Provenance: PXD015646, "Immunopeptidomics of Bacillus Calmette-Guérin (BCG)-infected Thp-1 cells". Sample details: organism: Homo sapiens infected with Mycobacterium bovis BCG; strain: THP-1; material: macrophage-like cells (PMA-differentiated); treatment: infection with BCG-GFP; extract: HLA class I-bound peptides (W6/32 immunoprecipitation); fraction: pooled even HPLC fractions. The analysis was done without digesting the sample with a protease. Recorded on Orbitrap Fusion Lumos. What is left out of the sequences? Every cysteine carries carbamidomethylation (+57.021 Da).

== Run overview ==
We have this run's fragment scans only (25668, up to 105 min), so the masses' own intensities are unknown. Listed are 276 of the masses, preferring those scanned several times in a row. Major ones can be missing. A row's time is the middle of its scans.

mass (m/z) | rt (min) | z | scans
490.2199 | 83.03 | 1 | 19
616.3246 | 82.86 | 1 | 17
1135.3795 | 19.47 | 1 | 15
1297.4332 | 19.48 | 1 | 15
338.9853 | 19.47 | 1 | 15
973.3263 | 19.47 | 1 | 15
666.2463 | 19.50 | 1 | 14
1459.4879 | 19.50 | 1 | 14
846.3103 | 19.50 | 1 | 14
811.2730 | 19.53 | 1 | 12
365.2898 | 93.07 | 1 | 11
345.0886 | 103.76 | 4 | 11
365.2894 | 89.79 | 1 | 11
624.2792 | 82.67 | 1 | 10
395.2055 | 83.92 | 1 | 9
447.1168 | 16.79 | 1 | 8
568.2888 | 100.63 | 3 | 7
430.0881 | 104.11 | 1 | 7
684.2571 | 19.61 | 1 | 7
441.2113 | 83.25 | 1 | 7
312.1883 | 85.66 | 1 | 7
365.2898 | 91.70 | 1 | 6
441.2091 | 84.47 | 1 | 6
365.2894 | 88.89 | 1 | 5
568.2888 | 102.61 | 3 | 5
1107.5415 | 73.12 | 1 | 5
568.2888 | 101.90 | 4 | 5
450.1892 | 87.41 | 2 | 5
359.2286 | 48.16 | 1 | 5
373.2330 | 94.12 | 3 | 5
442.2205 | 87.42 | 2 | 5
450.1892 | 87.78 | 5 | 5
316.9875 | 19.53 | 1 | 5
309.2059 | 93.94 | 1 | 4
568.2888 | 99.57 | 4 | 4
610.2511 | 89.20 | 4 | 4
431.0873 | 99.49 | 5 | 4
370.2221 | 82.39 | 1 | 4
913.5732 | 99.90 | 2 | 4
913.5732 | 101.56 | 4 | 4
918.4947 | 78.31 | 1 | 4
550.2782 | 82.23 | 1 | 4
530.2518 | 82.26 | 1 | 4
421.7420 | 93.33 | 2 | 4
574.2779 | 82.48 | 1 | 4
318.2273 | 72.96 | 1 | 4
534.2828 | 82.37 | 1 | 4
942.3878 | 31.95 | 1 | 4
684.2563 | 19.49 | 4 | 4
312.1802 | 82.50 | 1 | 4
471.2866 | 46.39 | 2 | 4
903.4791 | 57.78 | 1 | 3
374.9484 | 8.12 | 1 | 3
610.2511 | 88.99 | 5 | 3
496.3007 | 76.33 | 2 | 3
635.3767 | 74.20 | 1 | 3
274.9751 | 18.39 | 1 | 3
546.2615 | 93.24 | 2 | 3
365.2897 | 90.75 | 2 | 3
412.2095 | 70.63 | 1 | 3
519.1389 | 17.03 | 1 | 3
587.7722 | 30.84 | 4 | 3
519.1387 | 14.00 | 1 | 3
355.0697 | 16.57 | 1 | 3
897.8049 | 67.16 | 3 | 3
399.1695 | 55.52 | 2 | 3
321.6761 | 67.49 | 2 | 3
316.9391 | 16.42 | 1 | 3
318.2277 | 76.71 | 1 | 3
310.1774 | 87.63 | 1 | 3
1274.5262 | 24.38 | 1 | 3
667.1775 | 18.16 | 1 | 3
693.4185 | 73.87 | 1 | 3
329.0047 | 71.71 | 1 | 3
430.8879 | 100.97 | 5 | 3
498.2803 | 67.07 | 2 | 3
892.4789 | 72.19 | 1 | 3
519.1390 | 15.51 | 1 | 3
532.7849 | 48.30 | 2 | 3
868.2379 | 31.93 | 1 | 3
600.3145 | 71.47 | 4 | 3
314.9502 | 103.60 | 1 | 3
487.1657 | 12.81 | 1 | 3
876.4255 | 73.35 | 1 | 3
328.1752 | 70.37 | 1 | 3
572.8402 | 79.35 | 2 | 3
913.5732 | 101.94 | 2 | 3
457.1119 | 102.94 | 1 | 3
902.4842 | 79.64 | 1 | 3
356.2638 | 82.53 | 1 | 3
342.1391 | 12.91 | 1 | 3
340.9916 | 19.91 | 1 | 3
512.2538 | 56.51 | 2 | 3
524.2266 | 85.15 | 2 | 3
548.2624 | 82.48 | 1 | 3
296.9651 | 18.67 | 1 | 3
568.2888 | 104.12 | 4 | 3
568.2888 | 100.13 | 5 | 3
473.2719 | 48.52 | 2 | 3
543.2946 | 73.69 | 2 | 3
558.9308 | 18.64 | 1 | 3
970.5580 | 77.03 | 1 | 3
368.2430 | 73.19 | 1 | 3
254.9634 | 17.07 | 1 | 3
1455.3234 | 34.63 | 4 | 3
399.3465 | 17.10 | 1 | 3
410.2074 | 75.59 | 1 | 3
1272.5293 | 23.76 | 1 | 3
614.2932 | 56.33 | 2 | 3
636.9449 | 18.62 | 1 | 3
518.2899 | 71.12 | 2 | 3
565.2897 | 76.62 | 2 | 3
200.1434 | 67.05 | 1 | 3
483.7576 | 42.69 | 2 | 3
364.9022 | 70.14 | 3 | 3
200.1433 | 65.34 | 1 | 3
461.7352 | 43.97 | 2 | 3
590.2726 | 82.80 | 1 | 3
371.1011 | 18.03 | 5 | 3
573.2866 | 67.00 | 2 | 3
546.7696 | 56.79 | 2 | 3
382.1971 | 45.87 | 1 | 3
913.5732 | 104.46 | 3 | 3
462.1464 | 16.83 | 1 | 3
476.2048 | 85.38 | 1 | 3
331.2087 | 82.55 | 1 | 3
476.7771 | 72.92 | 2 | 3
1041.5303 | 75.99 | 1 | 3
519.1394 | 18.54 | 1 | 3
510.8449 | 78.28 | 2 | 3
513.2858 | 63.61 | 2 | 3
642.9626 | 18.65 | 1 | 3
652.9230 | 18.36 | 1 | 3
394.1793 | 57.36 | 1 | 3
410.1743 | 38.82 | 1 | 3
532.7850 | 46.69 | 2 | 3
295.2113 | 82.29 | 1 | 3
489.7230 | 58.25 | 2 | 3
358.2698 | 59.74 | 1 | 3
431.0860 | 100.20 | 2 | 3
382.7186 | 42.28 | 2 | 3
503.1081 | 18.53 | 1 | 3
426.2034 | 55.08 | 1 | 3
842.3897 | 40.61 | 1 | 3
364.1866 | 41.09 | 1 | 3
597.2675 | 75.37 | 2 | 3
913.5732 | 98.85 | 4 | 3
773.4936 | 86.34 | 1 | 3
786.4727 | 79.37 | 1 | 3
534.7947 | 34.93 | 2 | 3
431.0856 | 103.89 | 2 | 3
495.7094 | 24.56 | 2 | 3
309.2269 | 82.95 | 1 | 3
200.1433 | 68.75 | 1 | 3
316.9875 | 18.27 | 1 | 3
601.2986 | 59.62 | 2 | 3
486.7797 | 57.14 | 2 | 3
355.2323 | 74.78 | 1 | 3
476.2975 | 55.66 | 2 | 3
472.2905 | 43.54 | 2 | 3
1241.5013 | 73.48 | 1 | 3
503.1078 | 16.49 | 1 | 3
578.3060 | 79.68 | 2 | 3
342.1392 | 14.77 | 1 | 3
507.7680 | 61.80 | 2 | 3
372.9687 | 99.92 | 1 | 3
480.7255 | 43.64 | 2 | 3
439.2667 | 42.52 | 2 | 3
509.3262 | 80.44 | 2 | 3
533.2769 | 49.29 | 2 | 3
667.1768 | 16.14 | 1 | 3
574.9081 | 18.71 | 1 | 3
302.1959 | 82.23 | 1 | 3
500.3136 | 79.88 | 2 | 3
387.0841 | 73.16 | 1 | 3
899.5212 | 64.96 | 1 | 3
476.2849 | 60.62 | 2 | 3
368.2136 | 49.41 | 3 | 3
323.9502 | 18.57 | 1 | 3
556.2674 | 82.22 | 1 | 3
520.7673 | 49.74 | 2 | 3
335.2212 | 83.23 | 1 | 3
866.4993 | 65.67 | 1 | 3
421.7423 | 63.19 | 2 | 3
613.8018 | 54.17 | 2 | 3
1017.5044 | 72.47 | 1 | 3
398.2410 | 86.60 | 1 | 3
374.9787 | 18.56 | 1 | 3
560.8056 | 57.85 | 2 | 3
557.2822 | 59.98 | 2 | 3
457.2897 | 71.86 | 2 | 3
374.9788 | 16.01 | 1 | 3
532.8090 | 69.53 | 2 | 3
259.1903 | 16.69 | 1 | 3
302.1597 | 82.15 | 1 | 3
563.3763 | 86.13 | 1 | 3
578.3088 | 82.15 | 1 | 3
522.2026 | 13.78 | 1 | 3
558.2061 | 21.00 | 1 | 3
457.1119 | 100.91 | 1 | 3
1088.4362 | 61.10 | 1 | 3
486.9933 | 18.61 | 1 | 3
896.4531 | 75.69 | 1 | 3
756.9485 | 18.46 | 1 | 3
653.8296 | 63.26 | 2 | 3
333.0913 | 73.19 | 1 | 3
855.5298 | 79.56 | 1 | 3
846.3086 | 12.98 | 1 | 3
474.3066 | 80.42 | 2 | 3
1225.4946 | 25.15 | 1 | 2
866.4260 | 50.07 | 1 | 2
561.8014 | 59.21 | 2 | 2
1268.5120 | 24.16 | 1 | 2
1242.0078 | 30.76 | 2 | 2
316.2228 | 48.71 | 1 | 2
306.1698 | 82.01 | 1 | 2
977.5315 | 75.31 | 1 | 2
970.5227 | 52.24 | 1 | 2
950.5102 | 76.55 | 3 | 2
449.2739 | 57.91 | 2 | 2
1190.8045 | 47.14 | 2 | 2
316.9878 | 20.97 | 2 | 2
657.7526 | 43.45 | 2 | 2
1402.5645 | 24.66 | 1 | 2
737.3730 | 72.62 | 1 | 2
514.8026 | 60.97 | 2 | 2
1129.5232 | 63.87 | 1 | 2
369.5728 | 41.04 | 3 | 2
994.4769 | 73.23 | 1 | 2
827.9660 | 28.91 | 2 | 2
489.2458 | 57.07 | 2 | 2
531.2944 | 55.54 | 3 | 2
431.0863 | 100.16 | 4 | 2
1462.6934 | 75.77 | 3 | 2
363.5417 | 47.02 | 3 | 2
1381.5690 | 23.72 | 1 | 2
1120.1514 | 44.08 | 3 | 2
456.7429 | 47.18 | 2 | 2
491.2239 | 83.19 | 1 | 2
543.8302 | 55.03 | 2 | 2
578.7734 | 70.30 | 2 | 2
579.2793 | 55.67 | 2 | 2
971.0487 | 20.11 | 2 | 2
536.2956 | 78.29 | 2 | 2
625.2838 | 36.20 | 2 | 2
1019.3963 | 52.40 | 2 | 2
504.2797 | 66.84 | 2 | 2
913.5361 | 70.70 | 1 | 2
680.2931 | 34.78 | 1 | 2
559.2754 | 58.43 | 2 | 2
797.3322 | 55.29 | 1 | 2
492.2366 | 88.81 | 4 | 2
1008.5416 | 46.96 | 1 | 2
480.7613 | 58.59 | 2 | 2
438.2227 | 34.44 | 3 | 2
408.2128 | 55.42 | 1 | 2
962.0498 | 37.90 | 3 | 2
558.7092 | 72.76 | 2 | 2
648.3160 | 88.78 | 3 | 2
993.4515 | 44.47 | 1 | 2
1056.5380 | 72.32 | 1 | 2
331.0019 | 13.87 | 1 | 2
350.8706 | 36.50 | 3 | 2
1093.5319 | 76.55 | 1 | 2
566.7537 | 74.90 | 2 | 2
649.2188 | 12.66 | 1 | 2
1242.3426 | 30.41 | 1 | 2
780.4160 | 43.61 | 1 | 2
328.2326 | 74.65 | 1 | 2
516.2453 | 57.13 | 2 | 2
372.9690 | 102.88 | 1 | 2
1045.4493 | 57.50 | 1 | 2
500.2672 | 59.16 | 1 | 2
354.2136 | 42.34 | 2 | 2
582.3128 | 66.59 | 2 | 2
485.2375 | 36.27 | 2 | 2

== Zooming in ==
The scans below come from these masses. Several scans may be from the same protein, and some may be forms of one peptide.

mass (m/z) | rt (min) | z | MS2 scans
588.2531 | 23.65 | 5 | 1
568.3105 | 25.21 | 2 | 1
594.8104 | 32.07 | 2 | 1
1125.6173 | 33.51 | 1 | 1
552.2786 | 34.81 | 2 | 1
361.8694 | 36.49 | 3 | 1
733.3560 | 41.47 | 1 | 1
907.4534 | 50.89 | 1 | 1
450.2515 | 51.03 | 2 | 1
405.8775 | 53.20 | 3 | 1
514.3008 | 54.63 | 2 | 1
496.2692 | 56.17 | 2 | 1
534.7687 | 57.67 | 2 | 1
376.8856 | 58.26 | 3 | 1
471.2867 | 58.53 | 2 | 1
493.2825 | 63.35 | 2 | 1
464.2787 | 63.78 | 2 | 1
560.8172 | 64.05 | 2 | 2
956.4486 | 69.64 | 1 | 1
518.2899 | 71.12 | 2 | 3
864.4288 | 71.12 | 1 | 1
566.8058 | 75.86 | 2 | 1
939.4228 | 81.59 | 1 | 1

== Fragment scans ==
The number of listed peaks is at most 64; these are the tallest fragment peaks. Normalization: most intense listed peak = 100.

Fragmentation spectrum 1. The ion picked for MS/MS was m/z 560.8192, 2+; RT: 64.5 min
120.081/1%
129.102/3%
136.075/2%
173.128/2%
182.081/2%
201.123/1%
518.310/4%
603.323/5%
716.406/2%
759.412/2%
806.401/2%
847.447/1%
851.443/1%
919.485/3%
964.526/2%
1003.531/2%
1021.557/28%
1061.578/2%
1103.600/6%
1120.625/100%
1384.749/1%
Assignments:
mz,ion
120.081,immonium F
518.310,y4
603.323,b5
716.406,b6
847.447,b7
851.443,y7
964.526,y8
1120.625,parent
Top hit: RLAFDIMRV
Confidence: high
Source protein: Histone-lysine N-methyltransferase SMYD3 (SMYD3, Q9H7B4, Homo sapiens)

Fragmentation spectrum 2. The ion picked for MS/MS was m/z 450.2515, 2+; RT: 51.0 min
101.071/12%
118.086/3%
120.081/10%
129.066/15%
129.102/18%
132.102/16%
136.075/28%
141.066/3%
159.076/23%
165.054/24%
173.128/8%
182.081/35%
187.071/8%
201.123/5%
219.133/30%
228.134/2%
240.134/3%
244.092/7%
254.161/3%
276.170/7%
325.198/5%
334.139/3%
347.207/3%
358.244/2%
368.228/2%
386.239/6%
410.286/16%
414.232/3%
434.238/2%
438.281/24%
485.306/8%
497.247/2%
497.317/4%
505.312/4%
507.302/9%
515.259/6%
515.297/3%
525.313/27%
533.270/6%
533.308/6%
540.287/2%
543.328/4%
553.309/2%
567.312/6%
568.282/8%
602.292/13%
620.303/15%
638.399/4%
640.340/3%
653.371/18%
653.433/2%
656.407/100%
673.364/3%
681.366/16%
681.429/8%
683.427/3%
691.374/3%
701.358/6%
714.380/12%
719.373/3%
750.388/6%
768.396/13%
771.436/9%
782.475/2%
Assignments:
mz,ion
101.071,a2
129.066,b2
132.102,y1
201.123,y2-H2O
219.133,y2
244.092,b3
325.198,internal PRA
438.281,internal PRAI
497.247,b5
525.313,internal PRAIS
540.287,a6
568.282,b6
638.399,y6-H2O
653.371,a7
656.407,y6
681.366,b7
750.388,b8-H2O
768.396,b8
771.436,y7
Top hit: GADPRAISL
Confidence: very high
Source protein: TPR and ankyrin repeat-containing protein 1 (TRANK1, O15050, Homo sapiens)
Likely also present: KLGSVPVTV, charge 2, m/z 450.28; its peaks: y1 118.086, b4 386.239, b5 485.306, b7 681.429, b8 782.475

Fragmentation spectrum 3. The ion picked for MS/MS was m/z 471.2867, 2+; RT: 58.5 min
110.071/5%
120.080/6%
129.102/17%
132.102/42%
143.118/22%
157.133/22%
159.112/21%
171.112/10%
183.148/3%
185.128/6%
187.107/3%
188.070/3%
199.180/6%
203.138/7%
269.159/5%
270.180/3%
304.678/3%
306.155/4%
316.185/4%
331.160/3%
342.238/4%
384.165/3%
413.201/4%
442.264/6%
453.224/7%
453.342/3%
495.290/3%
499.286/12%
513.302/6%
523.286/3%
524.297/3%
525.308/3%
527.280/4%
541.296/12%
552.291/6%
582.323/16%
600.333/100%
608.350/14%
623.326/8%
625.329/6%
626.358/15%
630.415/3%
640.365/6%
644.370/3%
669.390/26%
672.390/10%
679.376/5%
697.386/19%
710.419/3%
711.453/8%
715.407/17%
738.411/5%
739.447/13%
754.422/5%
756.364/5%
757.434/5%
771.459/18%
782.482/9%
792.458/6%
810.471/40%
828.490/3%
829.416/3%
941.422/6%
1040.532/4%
Assignments:
mz,ion
132.102,y1
143.118,a2
171.112,b2
270.180,b3
331.160,internal KDS
342.238,y3
413.201,internal DSPL
495.290,b5-H2O
513.302,b5
582.323,b6-H2O
600.333,b6
669.390,a7
672.390,y6
679.376,b7-H2O
697.386,b7
771.459,y7
792.458,b8-H2O
810.471,b8
Top hit: GLVKDSPLL
Confidence: very high
Source protein: Dynactin subunit 1 (DCTN1, Q14203, Homo sapiens)

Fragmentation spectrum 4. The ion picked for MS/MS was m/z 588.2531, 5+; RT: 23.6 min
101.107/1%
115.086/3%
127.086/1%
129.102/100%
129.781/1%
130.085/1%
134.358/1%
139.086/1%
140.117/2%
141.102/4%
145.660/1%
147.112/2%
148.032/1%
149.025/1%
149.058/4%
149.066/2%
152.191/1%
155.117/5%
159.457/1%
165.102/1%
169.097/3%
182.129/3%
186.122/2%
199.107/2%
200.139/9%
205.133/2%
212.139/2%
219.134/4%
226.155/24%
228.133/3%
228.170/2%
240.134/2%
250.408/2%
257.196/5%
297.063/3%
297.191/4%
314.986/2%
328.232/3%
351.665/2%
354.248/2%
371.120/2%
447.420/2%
Assignments: none
Top hit: no peptide assigned

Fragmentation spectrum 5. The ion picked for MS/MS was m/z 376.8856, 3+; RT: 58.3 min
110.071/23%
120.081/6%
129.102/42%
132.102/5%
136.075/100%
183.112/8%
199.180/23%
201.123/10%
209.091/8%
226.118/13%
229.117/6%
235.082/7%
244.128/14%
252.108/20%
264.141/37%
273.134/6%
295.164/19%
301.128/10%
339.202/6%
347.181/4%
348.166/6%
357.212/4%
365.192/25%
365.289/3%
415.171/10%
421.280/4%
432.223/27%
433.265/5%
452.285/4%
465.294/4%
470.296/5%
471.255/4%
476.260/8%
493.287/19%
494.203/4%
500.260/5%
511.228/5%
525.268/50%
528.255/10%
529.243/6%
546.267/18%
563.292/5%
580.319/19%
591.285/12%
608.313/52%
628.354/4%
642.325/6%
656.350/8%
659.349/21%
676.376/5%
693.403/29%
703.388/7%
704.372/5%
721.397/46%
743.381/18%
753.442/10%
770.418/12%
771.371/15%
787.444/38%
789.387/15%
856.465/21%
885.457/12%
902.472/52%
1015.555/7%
Assignments:
mz,ion
110.071,immonium H
132.102,y1
136.075,immonium Y
199.180,a2
295.164,y2
357.212,internal LDK
365.192,internal LNH
415.171,internal NHY
432.223,y3
452.285,b4-H2O
470.296,b4
471.255,internal DKLN
493.287,internal KLNH
528.255,y4-H2O
529.243,y4-NH3
546.267,y4
642.325,y5-NH3
659.349,y5
770.418,y6-NH3
787.444,y6
902.472,y7
1015.555,y8
Top hit: LLDKLNHYL
Confidence: very high
Source protein: Exocyst complex component 8 (EXOC8, Q8IYI6, Homo sapiens)

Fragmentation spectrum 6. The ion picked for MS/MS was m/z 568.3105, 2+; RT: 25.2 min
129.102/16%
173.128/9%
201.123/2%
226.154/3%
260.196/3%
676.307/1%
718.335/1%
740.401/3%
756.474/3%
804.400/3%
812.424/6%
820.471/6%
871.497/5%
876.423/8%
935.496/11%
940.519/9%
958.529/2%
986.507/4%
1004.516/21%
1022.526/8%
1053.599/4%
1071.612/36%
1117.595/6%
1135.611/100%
Assignments:
mz,ion
173.128,a2
201.123,b2
260.196,y2
756.474,y6-CH4SO
812.424,b7-CH4SO
820.471,y6
871.497,y7-CH4SO
876.423,b7
935.496,y7
940.519,b8-CH4SO
986.507,b8-H2O
1004.516,b8
1135.611,parent
Top hit: SIDERM(ox)KKL
Confidence: very high
Source protein: Dynactin subunit 2 (DCTN2, Q13561, Homo sapiens)

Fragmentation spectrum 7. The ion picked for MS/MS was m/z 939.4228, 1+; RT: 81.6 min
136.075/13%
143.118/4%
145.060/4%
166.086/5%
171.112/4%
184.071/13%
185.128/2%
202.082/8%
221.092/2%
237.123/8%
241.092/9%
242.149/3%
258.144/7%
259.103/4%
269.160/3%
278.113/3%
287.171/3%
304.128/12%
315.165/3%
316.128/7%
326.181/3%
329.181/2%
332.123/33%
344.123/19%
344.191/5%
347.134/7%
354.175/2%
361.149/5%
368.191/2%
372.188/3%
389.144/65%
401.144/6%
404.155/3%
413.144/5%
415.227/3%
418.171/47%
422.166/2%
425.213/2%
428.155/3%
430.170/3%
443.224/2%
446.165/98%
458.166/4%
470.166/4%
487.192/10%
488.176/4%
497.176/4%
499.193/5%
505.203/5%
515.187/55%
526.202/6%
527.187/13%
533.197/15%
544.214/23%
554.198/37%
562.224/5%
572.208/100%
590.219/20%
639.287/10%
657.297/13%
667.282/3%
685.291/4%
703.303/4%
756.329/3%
Assignments:
mz,ion
136.075,immonium Y
143.118,internal GL-CO
145.060,internal GS
166.086,y1
171.112,internal GL
184.071,internal GGS-H2O
185.128,internal LA
202.082,internal GGS
221.092,internal GY
237.123,y2
242.149,internal GLA
258.144,internal SGL
259.103,internal GGSG
278.113,internal GYG
304.128,a3
315.165,internal GSGL
329.181,internal SGLA
332.123,b3
361.149,a4
389.144,b4
418.171,a5
428.155,b5-H2O
446.165,b5
505.203,a6
515.187,b6-H2O
533.197,b6
562.224,a7
572.208,b7-H2O
590.219,b7
685.291,b8-H2O
703.303,b8
756.329,b9-H2O
Top hit: (pyro)-QGYGGSGLAF
Confidence: very high
Source protein: Homeobox protein OTX1 (OTX1, P32242, Homo sapiens)

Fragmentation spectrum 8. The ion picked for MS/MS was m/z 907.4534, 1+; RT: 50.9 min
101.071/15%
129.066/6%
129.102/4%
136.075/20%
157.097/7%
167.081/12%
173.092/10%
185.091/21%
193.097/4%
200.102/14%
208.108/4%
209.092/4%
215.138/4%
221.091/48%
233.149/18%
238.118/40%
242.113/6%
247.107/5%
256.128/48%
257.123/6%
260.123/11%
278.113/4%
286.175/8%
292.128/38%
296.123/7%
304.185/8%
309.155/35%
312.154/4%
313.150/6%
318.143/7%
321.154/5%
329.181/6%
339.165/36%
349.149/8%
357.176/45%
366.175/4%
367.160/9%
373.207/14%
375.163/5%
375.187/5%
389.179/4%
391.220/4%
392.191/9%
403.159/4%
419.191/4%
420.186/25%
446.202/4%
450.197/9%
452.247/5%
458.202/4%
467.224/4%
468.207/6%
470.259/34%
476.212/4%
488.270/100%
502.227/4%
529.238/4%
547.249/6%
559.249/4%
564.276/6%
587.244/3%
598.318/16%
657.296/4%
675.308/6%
Assignments:
mz,ion
101.071,immonium Q
129.066,internal GA
136.075,immonium Y
157.097,internal PS-CO
167.081,internal PS-H2O
173.092,internal AT
185.091,internal PS
193.097,a2
200.102,internal AQ
215.138,y2-H2O
221.091,b2
233.149,y2
238.118,internal PSA-H2O
242.113,internal SAT-H2O
256.128,internal PSA
257.123,internal GAQ
260.123,internal SAT
286.175,y3-H2O
292.128,b3
304.185,y3
313.150,internal QPS
357.176,internal PSAT
373.207,y4-H2O
391.220,y4
392.191,a4
403.159,b4-NH3
420.186,b4
470.259,y5-H2O
488.270,y5
587.244,b6-NH3
598.318,y6-H2O
657.296,b7-H2O
675.308,b7
Top hit: YGAQPSATL
Confidence: very high
Source protein: RNA-binding protein 14 (RBM14, Q96PK6, Homo sapiens)

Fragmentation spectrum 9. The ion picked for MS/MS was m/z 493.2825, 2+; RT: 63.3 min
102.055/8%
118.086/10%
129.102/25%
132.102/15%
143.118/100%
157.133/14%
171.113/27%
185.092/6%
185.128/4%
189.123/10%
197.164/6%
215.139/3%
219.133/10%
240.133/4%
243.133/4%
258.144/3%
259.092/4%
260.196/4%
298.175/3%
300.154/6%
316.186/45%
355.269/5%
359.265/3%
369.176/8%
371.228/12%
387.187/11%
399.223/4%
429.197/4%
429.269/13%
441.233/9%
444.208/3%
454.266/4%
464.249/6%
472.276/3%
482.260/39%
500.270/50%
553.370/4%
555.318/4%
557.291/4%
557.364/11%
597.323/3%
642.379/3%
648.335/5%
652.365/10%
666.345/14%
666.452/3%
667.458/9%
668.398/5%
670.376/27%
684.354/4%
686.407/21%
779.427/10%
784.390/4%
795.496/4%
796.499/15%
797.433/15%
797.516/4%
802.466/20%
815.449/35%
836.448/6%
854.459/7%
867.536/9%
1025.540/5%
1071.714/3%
Assignments:
mz,ion
102.055,immonium E
132.102,y1
143.118,a2
171.113,b2
185.092,internal PS
215.139,internal LE-CO
219.133,y2
240.133,internal EK-H2O
243.133,internal LE
258.144,internal EK
259.092,internal EE
298.175,y3-H2O
300.154,b3
316.186,y3
369.176,internal EEK-H2O
371.228,internal EKL
387.187,internal EEK
399.223,y7-H2O^2
429.197,b4
429.269,y4
500.270,internal LEEK
557.291,b5
557.364,y5
642.379,a6
652.365,b6-H2O
668.398,y6-H2O
670.376,b6
686.407,y6
797.433,y7-H2O
815.449,y7
836.448,b8-H2O
854.459,b8
Top hit: GLEEKLPSL
Confidence: very high
Source protein: Conserved oligomeric Golgi complex subunit 2 (COG2, Q14746, Homo sapiens)
Likely also present: KILPTLEAV, charge 2, m/z 492.31; its peaks: y1 118.086, y2 189.123, b3 355.269, b5 553.370, b6 666.452, b7 795.496

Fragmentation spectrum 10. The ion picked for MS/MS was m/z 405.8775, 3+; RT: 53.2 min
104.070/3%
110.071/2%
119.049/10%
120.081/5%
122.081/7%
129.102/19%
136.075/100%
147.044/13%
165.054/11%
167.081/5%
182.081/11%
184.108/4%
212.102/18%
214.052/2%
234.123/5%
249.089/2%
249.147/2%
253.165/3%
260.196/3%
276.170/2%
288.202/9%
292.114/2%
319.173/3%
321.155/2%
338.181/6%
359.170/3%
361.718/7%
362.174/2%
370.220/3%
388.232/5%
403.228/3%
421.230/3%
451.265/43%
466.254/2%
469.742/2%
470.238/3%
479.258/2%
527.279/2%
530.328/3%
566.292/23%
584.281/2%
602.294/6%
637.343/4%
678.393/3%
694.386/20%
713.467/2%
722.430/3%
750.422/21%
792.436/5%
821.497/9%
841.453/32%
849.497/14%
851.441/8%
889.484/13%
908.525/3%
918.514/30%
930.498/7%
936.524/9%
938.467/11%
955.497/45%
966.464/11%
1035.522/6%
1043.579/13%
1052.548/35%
Assignments:
mz,ion
120.081,immonium F
136.075,immonium Y
182.081,y1
184.108,internal PN-CO
212.102,internal PN
276.170,internal FK
319.173,y7^3
321.155,y2-NH3
338.181,y2
359.170,internal PNF
421.230,y6^2
451.265,y3
469.742,y7-NH3^2
566.292,y4
602.294,internal PNFKD
694.386,y5
841.453,y6
938.467,y7-NH3
955.497,y7
1035.522,y8-NH3
1052.548,y8
Top hit: YPNFKDIRY
Confidence: very high
Source protein: Opioid growth factor receptor-like protein 1 (OGFRL1, Q5TC84, Homo sapiens)

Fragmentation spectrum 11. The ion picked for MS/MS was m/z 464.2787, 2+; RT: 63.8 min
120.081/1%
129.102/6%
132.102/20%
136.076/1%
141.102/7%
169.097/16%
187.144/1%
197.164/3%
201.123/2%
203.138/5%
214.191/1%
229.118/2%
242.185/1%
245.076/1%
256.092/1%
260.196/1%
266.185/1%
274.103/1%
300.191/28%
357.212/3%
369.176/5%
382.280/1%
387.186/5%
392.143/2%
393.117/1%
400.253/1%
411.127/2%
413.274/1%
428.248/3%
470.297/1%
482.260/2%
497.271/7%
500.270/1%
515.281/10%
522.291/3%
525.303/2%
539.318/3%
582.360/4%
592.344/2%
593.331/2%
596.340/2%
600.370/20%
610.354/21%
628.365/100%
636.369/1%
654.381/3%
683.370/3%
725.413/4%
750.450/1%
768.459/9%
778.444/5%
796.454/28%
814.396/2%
Assignments:
mz,ion
132.102,y1
141.102,internal PA-CO
169.097,internal PA
201.123,internal SI
203.138,y2
214.191,a2
242.185,b2
256.092,internal ADS-H2O
274.103,internal ADS
300.191,y3
387.186,internal ADSI
400.253,a4
413.274,y4
428.248,b4
497.271,b5-H2O
515.281,b5
600.370,a6
610.354,b6-H2O
628.365,b6
725.413,b7
768.459,a8
778.444,b8-H2O
796.454,b8
Top hit: LKADSIPAL
Confidence: low
Alternative assignments: KISEGLPAL, very low
More than one peptide fits the precursor and some of the fragments.

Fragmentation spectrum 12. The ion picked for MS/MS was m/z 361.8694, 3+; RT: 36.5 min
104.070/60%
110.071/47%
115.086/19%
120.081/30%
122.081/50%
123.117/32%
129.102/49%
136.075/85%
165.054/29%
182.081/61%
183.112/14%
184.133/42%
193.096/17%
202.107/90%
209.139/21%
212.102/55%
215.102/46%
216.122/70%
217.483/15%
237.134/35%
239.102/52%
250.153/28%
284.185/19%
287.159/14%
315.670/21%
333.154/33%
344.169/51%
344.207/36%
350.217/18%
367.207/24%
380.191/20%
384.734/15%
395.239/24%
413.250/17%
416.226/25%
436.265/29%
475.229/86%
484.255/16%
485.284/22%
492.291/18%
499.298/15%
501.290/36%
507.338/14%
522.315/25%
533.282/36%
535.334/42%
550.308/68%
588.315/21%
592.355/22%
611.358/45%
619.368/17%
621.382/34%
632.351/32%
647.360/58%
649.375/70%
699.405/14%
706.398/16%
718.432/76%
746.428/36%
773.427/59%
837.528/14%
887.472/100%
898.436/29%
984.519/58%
Assignments:
mz,ion
110.071,immonium H
136.075,immonium Y
182.081,y1
239.102,y2
350.217,internal IHV
413.250,internal NGKI
436.265,internal GKIH
475.229,y4
484.255,y9-NH3^2
588.315,y5
647.360,internal PNGKIH
718.432,a7
746.428,b7
773.427,y7
887.472,y8
984.519,y9
Top hit: VPNGKIHVGY
Confidence: very high
Source protein: Unconventional myosin-IXb (MYO9B, Q13459, Homo sapiens)

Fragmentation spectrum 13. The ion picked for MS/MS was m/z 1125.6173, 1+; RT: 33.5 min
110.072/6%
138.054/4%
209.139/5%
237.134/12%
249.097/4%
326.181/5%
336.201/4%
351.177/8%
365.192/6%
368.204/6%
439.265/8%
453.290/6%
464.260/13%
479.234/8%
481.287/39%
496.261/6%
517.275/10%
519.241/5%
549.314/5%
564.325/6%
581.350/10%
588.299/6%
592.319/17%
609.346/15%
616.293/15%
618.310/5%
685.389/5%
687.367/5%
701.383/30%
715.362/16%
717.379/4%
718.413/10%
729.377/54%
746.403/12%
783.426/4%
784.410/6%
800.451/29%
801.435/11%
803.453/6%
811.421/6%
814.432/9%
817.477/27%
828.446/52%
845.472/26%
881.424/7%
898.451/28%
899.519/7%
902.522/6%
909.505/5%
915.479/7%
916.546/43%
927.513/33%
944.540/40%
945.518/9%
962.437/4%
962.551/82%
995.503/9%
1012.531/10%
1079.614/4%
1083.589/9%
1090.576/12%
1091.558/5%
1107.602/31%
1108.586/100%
Assignments:
mz,ion
110.072,immonium H
209.139,internal HV-CO
237.134,internal HV
336.201,internal HVV
365.192,internal QHV
368.204,internal PNR
453.290,a4
464.260,b4-NH3
481.287,b4
496.261,internal PNRQ
517.275,y4
581.350,a5
592.319,b5-NH3
609.346,b5
718.413,a6
729.377,b6-NH3
746.403,b6
784.410,y6-NH3
801.435,y6
817.477,a7
828.446,b7-NH3
845.472,b7
898.451,y7-NH3
915.479,y7
916.546,a8
927.513,b8-NH3
944.540,b8
995.503,y8-NH3
1012.531,y8
1107.602,parent-H2O
1108.586,parent-NH3
Top hit: LPNRQHVVY
Confidence: very high
Source protein: Extracellular matrix protein 1 (ECM1, Q16610, Homo sapiens)

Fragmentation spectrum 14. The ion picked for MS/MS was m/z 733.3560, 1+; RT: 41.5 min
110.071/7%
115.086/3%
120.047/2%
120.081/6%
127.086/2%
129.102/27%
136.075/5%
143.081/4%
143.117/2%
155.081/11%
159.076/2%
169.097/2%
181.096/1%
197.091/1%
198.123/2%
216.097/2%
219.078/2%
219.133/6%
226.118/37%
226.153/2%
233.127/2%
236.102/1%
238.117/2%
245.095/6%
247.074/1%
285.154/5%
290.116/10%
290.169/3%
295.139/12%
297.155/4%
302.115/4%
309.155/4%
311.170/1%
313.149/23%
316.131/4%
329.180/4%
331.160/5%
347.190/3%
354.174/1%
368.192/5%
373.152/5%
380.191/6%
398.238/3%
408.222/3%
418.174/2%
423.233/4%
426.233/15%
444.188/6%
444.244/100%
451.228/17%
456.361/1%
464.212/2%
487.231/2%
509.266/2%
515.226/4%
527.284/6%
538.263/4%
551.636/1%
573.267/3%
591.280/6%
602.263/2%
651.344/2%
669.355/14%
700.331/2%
Assignments:
mz,ion
115.086,a2
143.081,b2
216.097,internal GAS
219.133,y2
226.118,b3-CH4SO
290.116,b3
290.169,y3
302.115,internal M(ox)PG
313.149,internal PGAS
316.131,internal AM(ox)P
329.180,y4-H2O
347.190,y4
373.152,internal AM(ox)PG
380.191,b5-CH4SO
426.233,y5-H2O
444.188,b5
444.244,y5
451.228,b6-CH4SO
487.231,a6
515.226,b6
527.284,y6-CH4SO
538.263,b7-CH4SO
573.267,y6-H2O
591.280,y6
602.263,b7
669.355,parent-CH4SO
Top hit: AAM(ox)PGASL
Confidence: very high
Source protein: Beta-1,4-galactosyltransferase 1 (B4GALT1, P15291, Homo sapiens)

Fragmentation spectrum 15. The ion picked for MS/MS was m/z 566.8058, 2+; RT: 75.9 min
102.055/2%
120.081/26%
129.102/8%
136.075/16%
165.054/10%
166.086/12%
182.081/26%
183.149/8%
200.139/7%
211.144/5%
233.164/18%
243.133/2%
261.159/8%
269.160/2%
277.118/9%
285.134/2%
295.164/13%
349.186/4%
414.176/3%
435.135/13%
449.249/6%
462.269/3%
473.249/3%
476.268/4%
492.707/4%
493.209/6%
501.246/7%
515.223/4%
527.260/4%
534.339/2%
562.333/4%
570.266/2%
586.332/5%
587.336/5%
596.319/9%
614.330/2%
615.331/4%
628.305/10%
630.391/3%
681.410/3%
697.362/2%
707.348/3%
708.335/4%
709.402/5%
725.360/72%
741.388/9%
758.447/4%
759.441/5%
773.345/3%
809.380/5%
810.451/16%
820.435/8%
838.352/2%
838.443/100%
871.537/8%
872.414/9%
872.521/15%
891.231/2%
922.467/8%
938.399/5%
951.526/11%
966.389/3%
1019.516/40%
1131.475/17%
Assignments:
mz,ion
102.055,immonium E
120.081,immonium F
136.075,immonium Y
182.081,y1
183.149,a2
211.144,b2
243.133,internal EL
277.118,internal FE
285.134,internal HF
295.164,y2
414.176,internal HFE
449.249,internal PLTH
476.268,b8^2
515.223,internal THFE
527.260,internal HFEL
534.339,a5
562.333,b5
596.319,internal PLTHF
681.410,a6
708.335,y5
709.402,b6
725.360,internal PLTHFE
809.380,y6
810.451,a7
820.435,b7-H2O
838.443,b7
922.467,y7
951.526,b8
1019.516,y8
Top hit: LPLTHFELY
Confidence: very high
Source protein: 26S proteasome regulatory subunit 6B (PSMC4, P43686, Homo sapiens)

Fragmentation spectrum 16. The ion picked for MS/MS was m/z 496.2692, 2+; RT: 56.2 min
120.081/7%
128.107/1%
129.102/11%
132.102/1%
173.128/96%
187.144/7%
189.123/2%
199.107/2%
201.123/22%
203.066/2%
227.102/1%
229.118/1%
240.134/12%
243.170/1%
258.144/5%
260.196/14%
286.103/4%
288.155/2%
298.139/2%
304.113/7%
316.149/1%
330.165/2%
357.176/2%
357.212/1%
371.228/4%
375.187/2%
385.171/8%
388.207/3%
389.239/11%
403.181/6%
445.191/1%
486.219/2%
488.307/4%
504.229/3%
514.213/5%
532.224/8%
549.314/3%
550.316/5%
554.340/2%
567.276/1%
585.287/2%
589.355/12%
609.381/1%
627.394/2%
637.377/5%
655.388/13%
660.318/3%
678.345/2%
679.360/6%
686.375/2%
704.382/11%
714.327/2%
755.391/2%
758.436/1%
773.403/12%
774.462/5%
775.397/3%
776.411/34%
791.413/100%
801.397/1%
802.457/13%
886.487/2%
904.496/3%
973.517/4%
Assignments:
mz,ion
132.102,y1
173.128,a2
201.123,b2
203.066,internal SD
229.118,internal VE
240.134,internal EK-H2O
243.170,y2-NH3
258.144,internal EK
260.196,y2
286.103,internal SDT-H2O
288.155,b3
298.139,internal LSD-H2O
304.113,internal SDT
316.149,internal LSD
330.165,internal TVE
357.212,internal VEK
371.228,y3-H2O
375.187,a4
385.171,b4-H2O
389.239,y3
403.181,b4
445.191,internal DTVE
486.219,b5-H2O
488.307,y4
504.229,b5
585.287,b6-H2O
589.355,y5
686.375,y6-H2O
704.382,y6
714.327,b7-H2O
773.403,y7-H2O
791.413,y7
886.487,y8-H2O
904.496,y8
Top hit: SLSDTVEKL
Confidence: very high
Source protein: Dynactin subunit 1 (DCTN1, Q14203, Homo sapiens)

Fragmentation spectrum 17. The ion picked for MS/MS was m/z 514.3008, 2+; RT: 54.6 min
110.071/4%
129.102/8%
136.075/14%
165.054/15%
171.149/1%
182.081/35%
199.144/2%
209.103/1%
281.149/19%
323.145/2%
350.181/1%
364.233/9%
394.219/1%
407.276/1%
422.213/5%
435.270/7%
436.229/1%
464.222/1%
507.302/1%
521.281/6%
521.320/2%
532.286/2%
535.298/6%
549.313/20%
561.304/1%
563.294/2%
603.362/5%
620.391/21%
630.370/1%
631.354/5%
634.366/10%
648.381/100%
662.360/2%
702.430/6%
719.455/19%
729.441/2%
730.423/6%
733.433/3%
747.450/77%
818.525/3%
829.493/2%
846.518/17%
Assignments:
mz,ion
110.071,immonium H
136.075,immonium Y
171.149,internal VV-CO
182.081,y1
199.144,internal VV
209.103,internal HA
281.149,y2
323.145,internal HAN
364.233,b3
407.276,a4
422.213,internal HANV
435.270,b4
436.229,internal LHAN
521.320,a5
532.286,b5-NH3
549.313,b5
620.391,a6
630.370,b6-H2O
631.354,b6-NH3
648.381,b6
719.455,a7
729.441,b7-H2O
730.423,b7-NH3
747.450,b7
818.525,a8
829.493,b8-NH3
846.518,b8
Top hit: ILHANVVVY
Confidence: very high
Source protein: General transcription and DNA repair factor IIH helicase subunit XPD (ERCC2, P18074, Homo sapiens)

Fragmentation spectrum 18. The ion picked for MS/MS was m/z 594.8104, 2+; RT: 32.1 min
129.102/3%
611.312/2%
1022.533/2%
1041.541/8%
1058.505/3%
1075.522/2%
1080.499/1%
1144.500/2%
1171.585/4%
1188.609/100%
Assignments:
mz,ion
611.312,b5
1058.505,y8-NH3
1075.522,y8
1188.609,parent
Top hit: IPREDRQQF
Confidence: high
Source protein: Integrin alpha-7 (ITGA7, Q13683, Homo sapiens)

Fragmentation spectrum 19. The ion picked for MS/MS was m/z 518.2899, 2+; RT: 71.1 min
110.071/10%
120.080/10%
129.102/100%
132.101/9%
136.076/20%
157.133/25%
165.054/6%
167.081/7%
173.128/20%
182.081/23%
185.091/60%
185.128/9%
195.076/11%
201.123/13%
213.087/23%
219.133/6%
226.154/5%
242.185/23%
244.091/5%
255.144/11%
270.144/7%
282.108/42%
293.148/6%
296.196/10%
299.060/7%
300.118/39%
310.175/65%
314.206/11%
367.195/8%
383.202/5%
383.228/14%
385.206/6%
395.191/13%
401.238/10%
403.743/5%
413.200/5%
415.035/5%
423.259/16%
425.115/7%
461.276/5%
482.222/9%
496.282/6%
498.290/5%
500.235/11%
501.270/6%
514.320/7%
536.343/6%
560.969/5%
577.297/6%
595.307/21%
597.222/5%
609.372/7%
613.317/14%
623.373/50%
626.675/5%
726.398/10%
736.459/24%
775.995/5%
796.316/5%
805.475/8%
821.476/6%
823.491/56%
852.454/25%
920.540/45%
Assignments:
mz,ion
136.076,immonium Y
173.128,internal SL-CO
182.081,y1
185.091,a2
195.076,b2-H2O
201.123,internal SL
213.087,b2
242.185,internal IK
282.108,b3-H2O
293.148,y2-NH3
296.196,internal LSL-H2O
300.118,b3
310.175,y2
314.206,internal LSL
385.206,a4
395.191,b4-H2O
401.238,internal SLSL
413.200,b4
423.259,y3
482.222,b5-H2O
498.290,internal PSLSL
500.235,b5
536.343,y4
595.307,b6-H2O
613.317,b6
623.373,y5
726.398,b7
736.459,y6
805.475,y7-H2O
823.491,y7
920.540,y8
Top hit: DPSLSLIKY
Confidence: very high
Source protein: Dolichyl-diphosphooligosaccharide--protein glycosyltransferase 48 kDa subunit (DDOST, P39656, Homo sapiens)

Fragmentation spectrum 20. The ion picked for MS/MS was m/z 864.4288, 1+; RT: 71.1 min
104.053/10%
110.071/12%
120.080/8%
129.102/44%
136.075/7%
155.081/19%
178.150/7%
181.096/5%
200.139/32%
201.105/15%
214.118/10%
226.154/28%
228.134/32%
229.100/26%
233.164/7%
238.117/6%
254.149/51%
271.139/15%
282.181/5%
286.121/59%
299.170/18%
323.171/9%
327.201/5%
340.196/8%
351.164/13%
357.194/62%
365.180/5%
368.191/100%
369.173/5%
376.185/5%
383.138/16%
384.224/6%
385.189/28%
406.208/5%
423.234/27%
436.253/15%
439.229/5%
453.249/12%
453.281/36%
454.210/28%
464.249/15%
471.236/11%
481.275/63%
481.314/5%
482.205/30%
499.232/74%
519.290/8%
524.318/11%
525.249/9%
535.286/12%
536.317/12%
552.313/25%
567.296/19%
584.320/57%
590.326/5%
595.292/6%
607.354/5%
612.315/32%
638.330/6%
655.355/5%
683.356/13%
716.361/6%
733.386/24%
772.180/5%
Assignments:
mz,ion
104.053,immonium M
136.075,immonium Y
201.105,a2
229.100,b2
254.149,internal PGV
271.139,internal GVN
286.121,b3
299.170,internal NIA
327.201,internal VNI
357.194,a4
368.191,internal PGVN
384.224,internal GVNI
385.189,b4
471.236,a5
481.275,internal PGVNI
482.205,b5-NH3
499.232,b5
552.313,internal PGVNIA
584.320,a6
595.292,b6-NH3
612.315,b6
655.355,a7
683.356,b7
716.361,y7-NH3
733.386,y7
Top hit: MPGVNIAY
Confidence: very high
Source protein: Transcriptional repressor p66-beta (GATAD2B, Q8WXI9, Homo sapiens)

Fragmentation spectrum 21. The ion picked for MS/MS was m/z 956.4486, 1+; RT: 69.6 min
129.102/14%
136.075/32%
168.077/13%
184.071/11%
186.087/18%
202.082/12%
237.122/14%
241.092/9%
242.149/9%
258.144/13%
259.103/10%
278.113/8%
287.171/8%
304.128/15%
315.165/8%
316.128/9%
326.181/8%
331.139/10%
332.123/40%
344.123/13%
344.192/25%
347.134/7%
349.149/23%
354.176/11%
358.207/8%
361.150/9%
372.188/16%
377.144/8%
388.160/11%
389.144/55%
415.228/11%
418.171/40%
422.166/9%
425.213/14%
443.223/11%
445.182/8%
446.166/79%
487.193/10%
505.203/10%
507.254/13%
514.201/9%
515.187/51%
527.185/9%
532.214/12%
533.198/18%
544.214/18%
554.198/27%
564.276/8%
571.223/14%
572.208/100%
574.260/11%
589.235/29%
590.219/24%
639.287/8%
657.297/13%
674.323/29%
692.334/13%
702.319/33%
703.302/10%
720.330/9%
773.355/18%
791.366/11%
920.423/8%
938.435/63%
Relative to scan 7, the neutral mass is about 17.03 Da heavier. Shared peaks include that scan's y2. Moved by the same mass: scan 7's b3 to 349.149, b8 to 720.330.
Assignments:
mz,ion
136.075,immonium Y
184.071,internal GGS-H2O
186.087,b2
202.082,internal GGS
237.122,y2
242.149,internal GLA
258.144,internal SGL
259.103,internal GGSG
278.113,internal GYG
315.165,internal GSGL
349.149,b3
445.182,b5-H2O
446.166,b5-NH3
532.214,b6-H2O
533.198,b6-NH3
589.235,b7-H2O
590.219,b7-NH3
692.334,a8
702.319,b8-H2O
703.302,b8-NH3
720.330,b8
773.355,b9-H2O
791.366,b9
938.435,parent-H2O
Top hit: QGYGGSGLAF
Confidence: high
Source protein: Homeobox protein OTX1 (OTX1, P32242, Homo sapiens)

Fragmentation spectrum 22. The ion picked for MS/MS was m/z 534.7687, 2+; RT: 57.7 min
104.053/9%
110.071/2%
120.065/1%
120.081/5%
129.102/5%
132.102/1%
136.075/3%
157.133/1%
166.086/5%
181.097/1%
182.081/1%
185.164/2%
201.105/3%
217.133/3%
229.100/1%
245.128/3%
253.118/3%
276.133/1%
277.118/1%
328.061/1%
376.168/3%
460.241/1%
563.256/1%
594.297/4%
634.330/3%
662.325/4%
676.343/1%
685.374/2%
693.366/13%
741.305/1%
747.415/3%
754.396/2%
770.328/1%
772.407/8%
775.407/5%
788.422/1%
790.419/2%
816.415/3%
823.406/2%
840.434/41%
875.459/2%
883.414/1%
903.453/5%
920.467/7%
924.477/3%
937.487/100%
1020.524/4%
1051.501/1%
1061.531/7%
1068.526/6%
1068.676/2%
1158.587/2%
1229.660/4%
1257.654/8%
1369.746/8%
Assignments:
mz,ion
104.053,immonium M
120.081,immonium F
166.086,y1
201.105,a2
217.133,internal PF-CO
229.100,b2
245.128,internal PF
253.118,y2
376.168,b3
460.241,y8-H2O^2
594.297,y5
676.343,y6-NH3
685.374,internal PFVRGQ
693.366,y6
788.422,a7
816.415,b7
823.406,y7-NH3
840.434,y7
875.459,a8
903.453,b8
920.467,y8-NH3
937.487,y8
1068.526,parent
Top hit: MPFVRGQSF
Confidence: very high
Source protein: Galectin-9 (LGALS9, O00182, Homo sapiens) (or a close relative)

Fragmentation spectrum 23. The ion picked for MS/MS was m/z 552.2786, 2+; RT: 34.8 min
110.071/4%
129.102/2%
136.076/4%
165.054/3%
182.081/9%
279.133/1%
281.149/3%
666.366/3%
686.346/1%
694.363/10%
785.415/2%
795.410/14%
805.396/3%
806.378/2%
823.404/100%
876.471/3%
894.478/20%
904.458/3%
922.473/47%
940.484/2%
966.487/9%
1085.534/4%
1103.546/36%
Assignments:
mz,ion
110.071,immonium H
136.076,immonium Y
182.081,y1
281.149,y2
666.366,a6
694.363,b6
795.410,a7
805.396,b7-H2O
806.378,b7-NH3
823.404,b7
894.478,a8
904.458,b8-H2O
922.473,b8
966.487,y8
1103.546,parent
Top hit: HGRLTEEVY
Confidence: very high
Source protein: TPR and ankyrin repeat-containing protein 1 (TRANK1, O15050, Homo sapiens)

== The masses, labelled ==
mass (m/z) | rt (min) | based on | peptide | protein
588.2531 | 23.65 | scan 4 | not assigned | -
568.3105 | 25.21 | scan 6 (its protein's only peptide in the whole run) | SIDERM(ox)KKL | DCTN2 (rests on one peptide)
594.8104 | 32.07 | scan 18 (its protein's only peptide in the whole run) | IPREDRQQF | ITGA7 (rests on one peptide)
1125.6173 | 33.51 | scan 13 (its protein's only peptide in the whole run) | LPNRQHVVY | ECM1 (rests on one peptide)
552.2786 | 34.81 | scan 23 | HGRLTEEVY | TRANK1
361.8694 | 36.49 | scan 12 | VPNGKIHVGY | MYO9B
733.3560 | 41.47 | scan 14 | AAM(ox)PGASL | B4GALT1
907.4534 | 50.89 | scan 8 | YGAQPSATL | RBM14
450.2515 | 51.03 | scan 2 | GADPRAISL | TRANK1
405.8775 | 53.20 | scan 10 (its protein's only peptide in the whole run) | YPNFKDIRY | OGFRL1 (rests on one peptide)
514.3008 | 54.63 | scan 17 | ILHANVVVY | ERCC2
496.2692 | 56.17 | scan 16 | SLSDTVEKL | DCTN1
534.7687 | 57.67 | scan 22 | MPFVRGQSF | LGALS9 (or a close relative)
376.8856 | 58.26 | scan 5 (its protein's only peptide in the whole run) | LLDKLNHYL | EXOC8 (rests on one peptide)
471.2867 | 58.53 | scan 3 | GLVKDSPLL | DCTN1
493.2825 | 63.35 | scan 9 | GLEEKLPSL | COG2
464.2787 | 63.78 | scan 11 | LKADSIPAL (uncertain) | -
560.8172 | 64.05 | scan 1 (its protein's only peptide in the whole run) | RLAFDIMRV | SMYD3 (rests on one peptide)
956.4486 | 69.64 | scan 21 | QGYGGSGLAF | OTX1
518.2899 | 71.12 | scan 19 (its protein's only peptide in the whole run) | DPSLSLIKY | DDOST (rests on one peptide)
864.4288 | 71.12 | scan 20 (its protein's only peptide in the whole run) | MPGVNIAY | GATAD2B (rests on one peptide)
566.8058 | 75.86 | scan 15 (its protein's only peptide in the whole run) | LPLTHFELY | PSMC4 (rests on one peptide)
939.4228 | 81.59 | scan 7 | (pyro)-QGYGGSGLAF | OTX1

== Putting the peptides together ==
- Scans 2 and 23: 2 peptides of TPR and ankyrin repeat-containing protein 1 (TRANK1, O15050, Homo sapiens). These scans cover residues 487-495 and 1321-1329 of its 2925 residues.
- Scans 3 and 16: 2 peptides of Dynactin subunit 1 (DCTN1, Q14203, Homo sapiens). These scans cover residues 1085-1093 and 1194-1202 of its 1278 residues.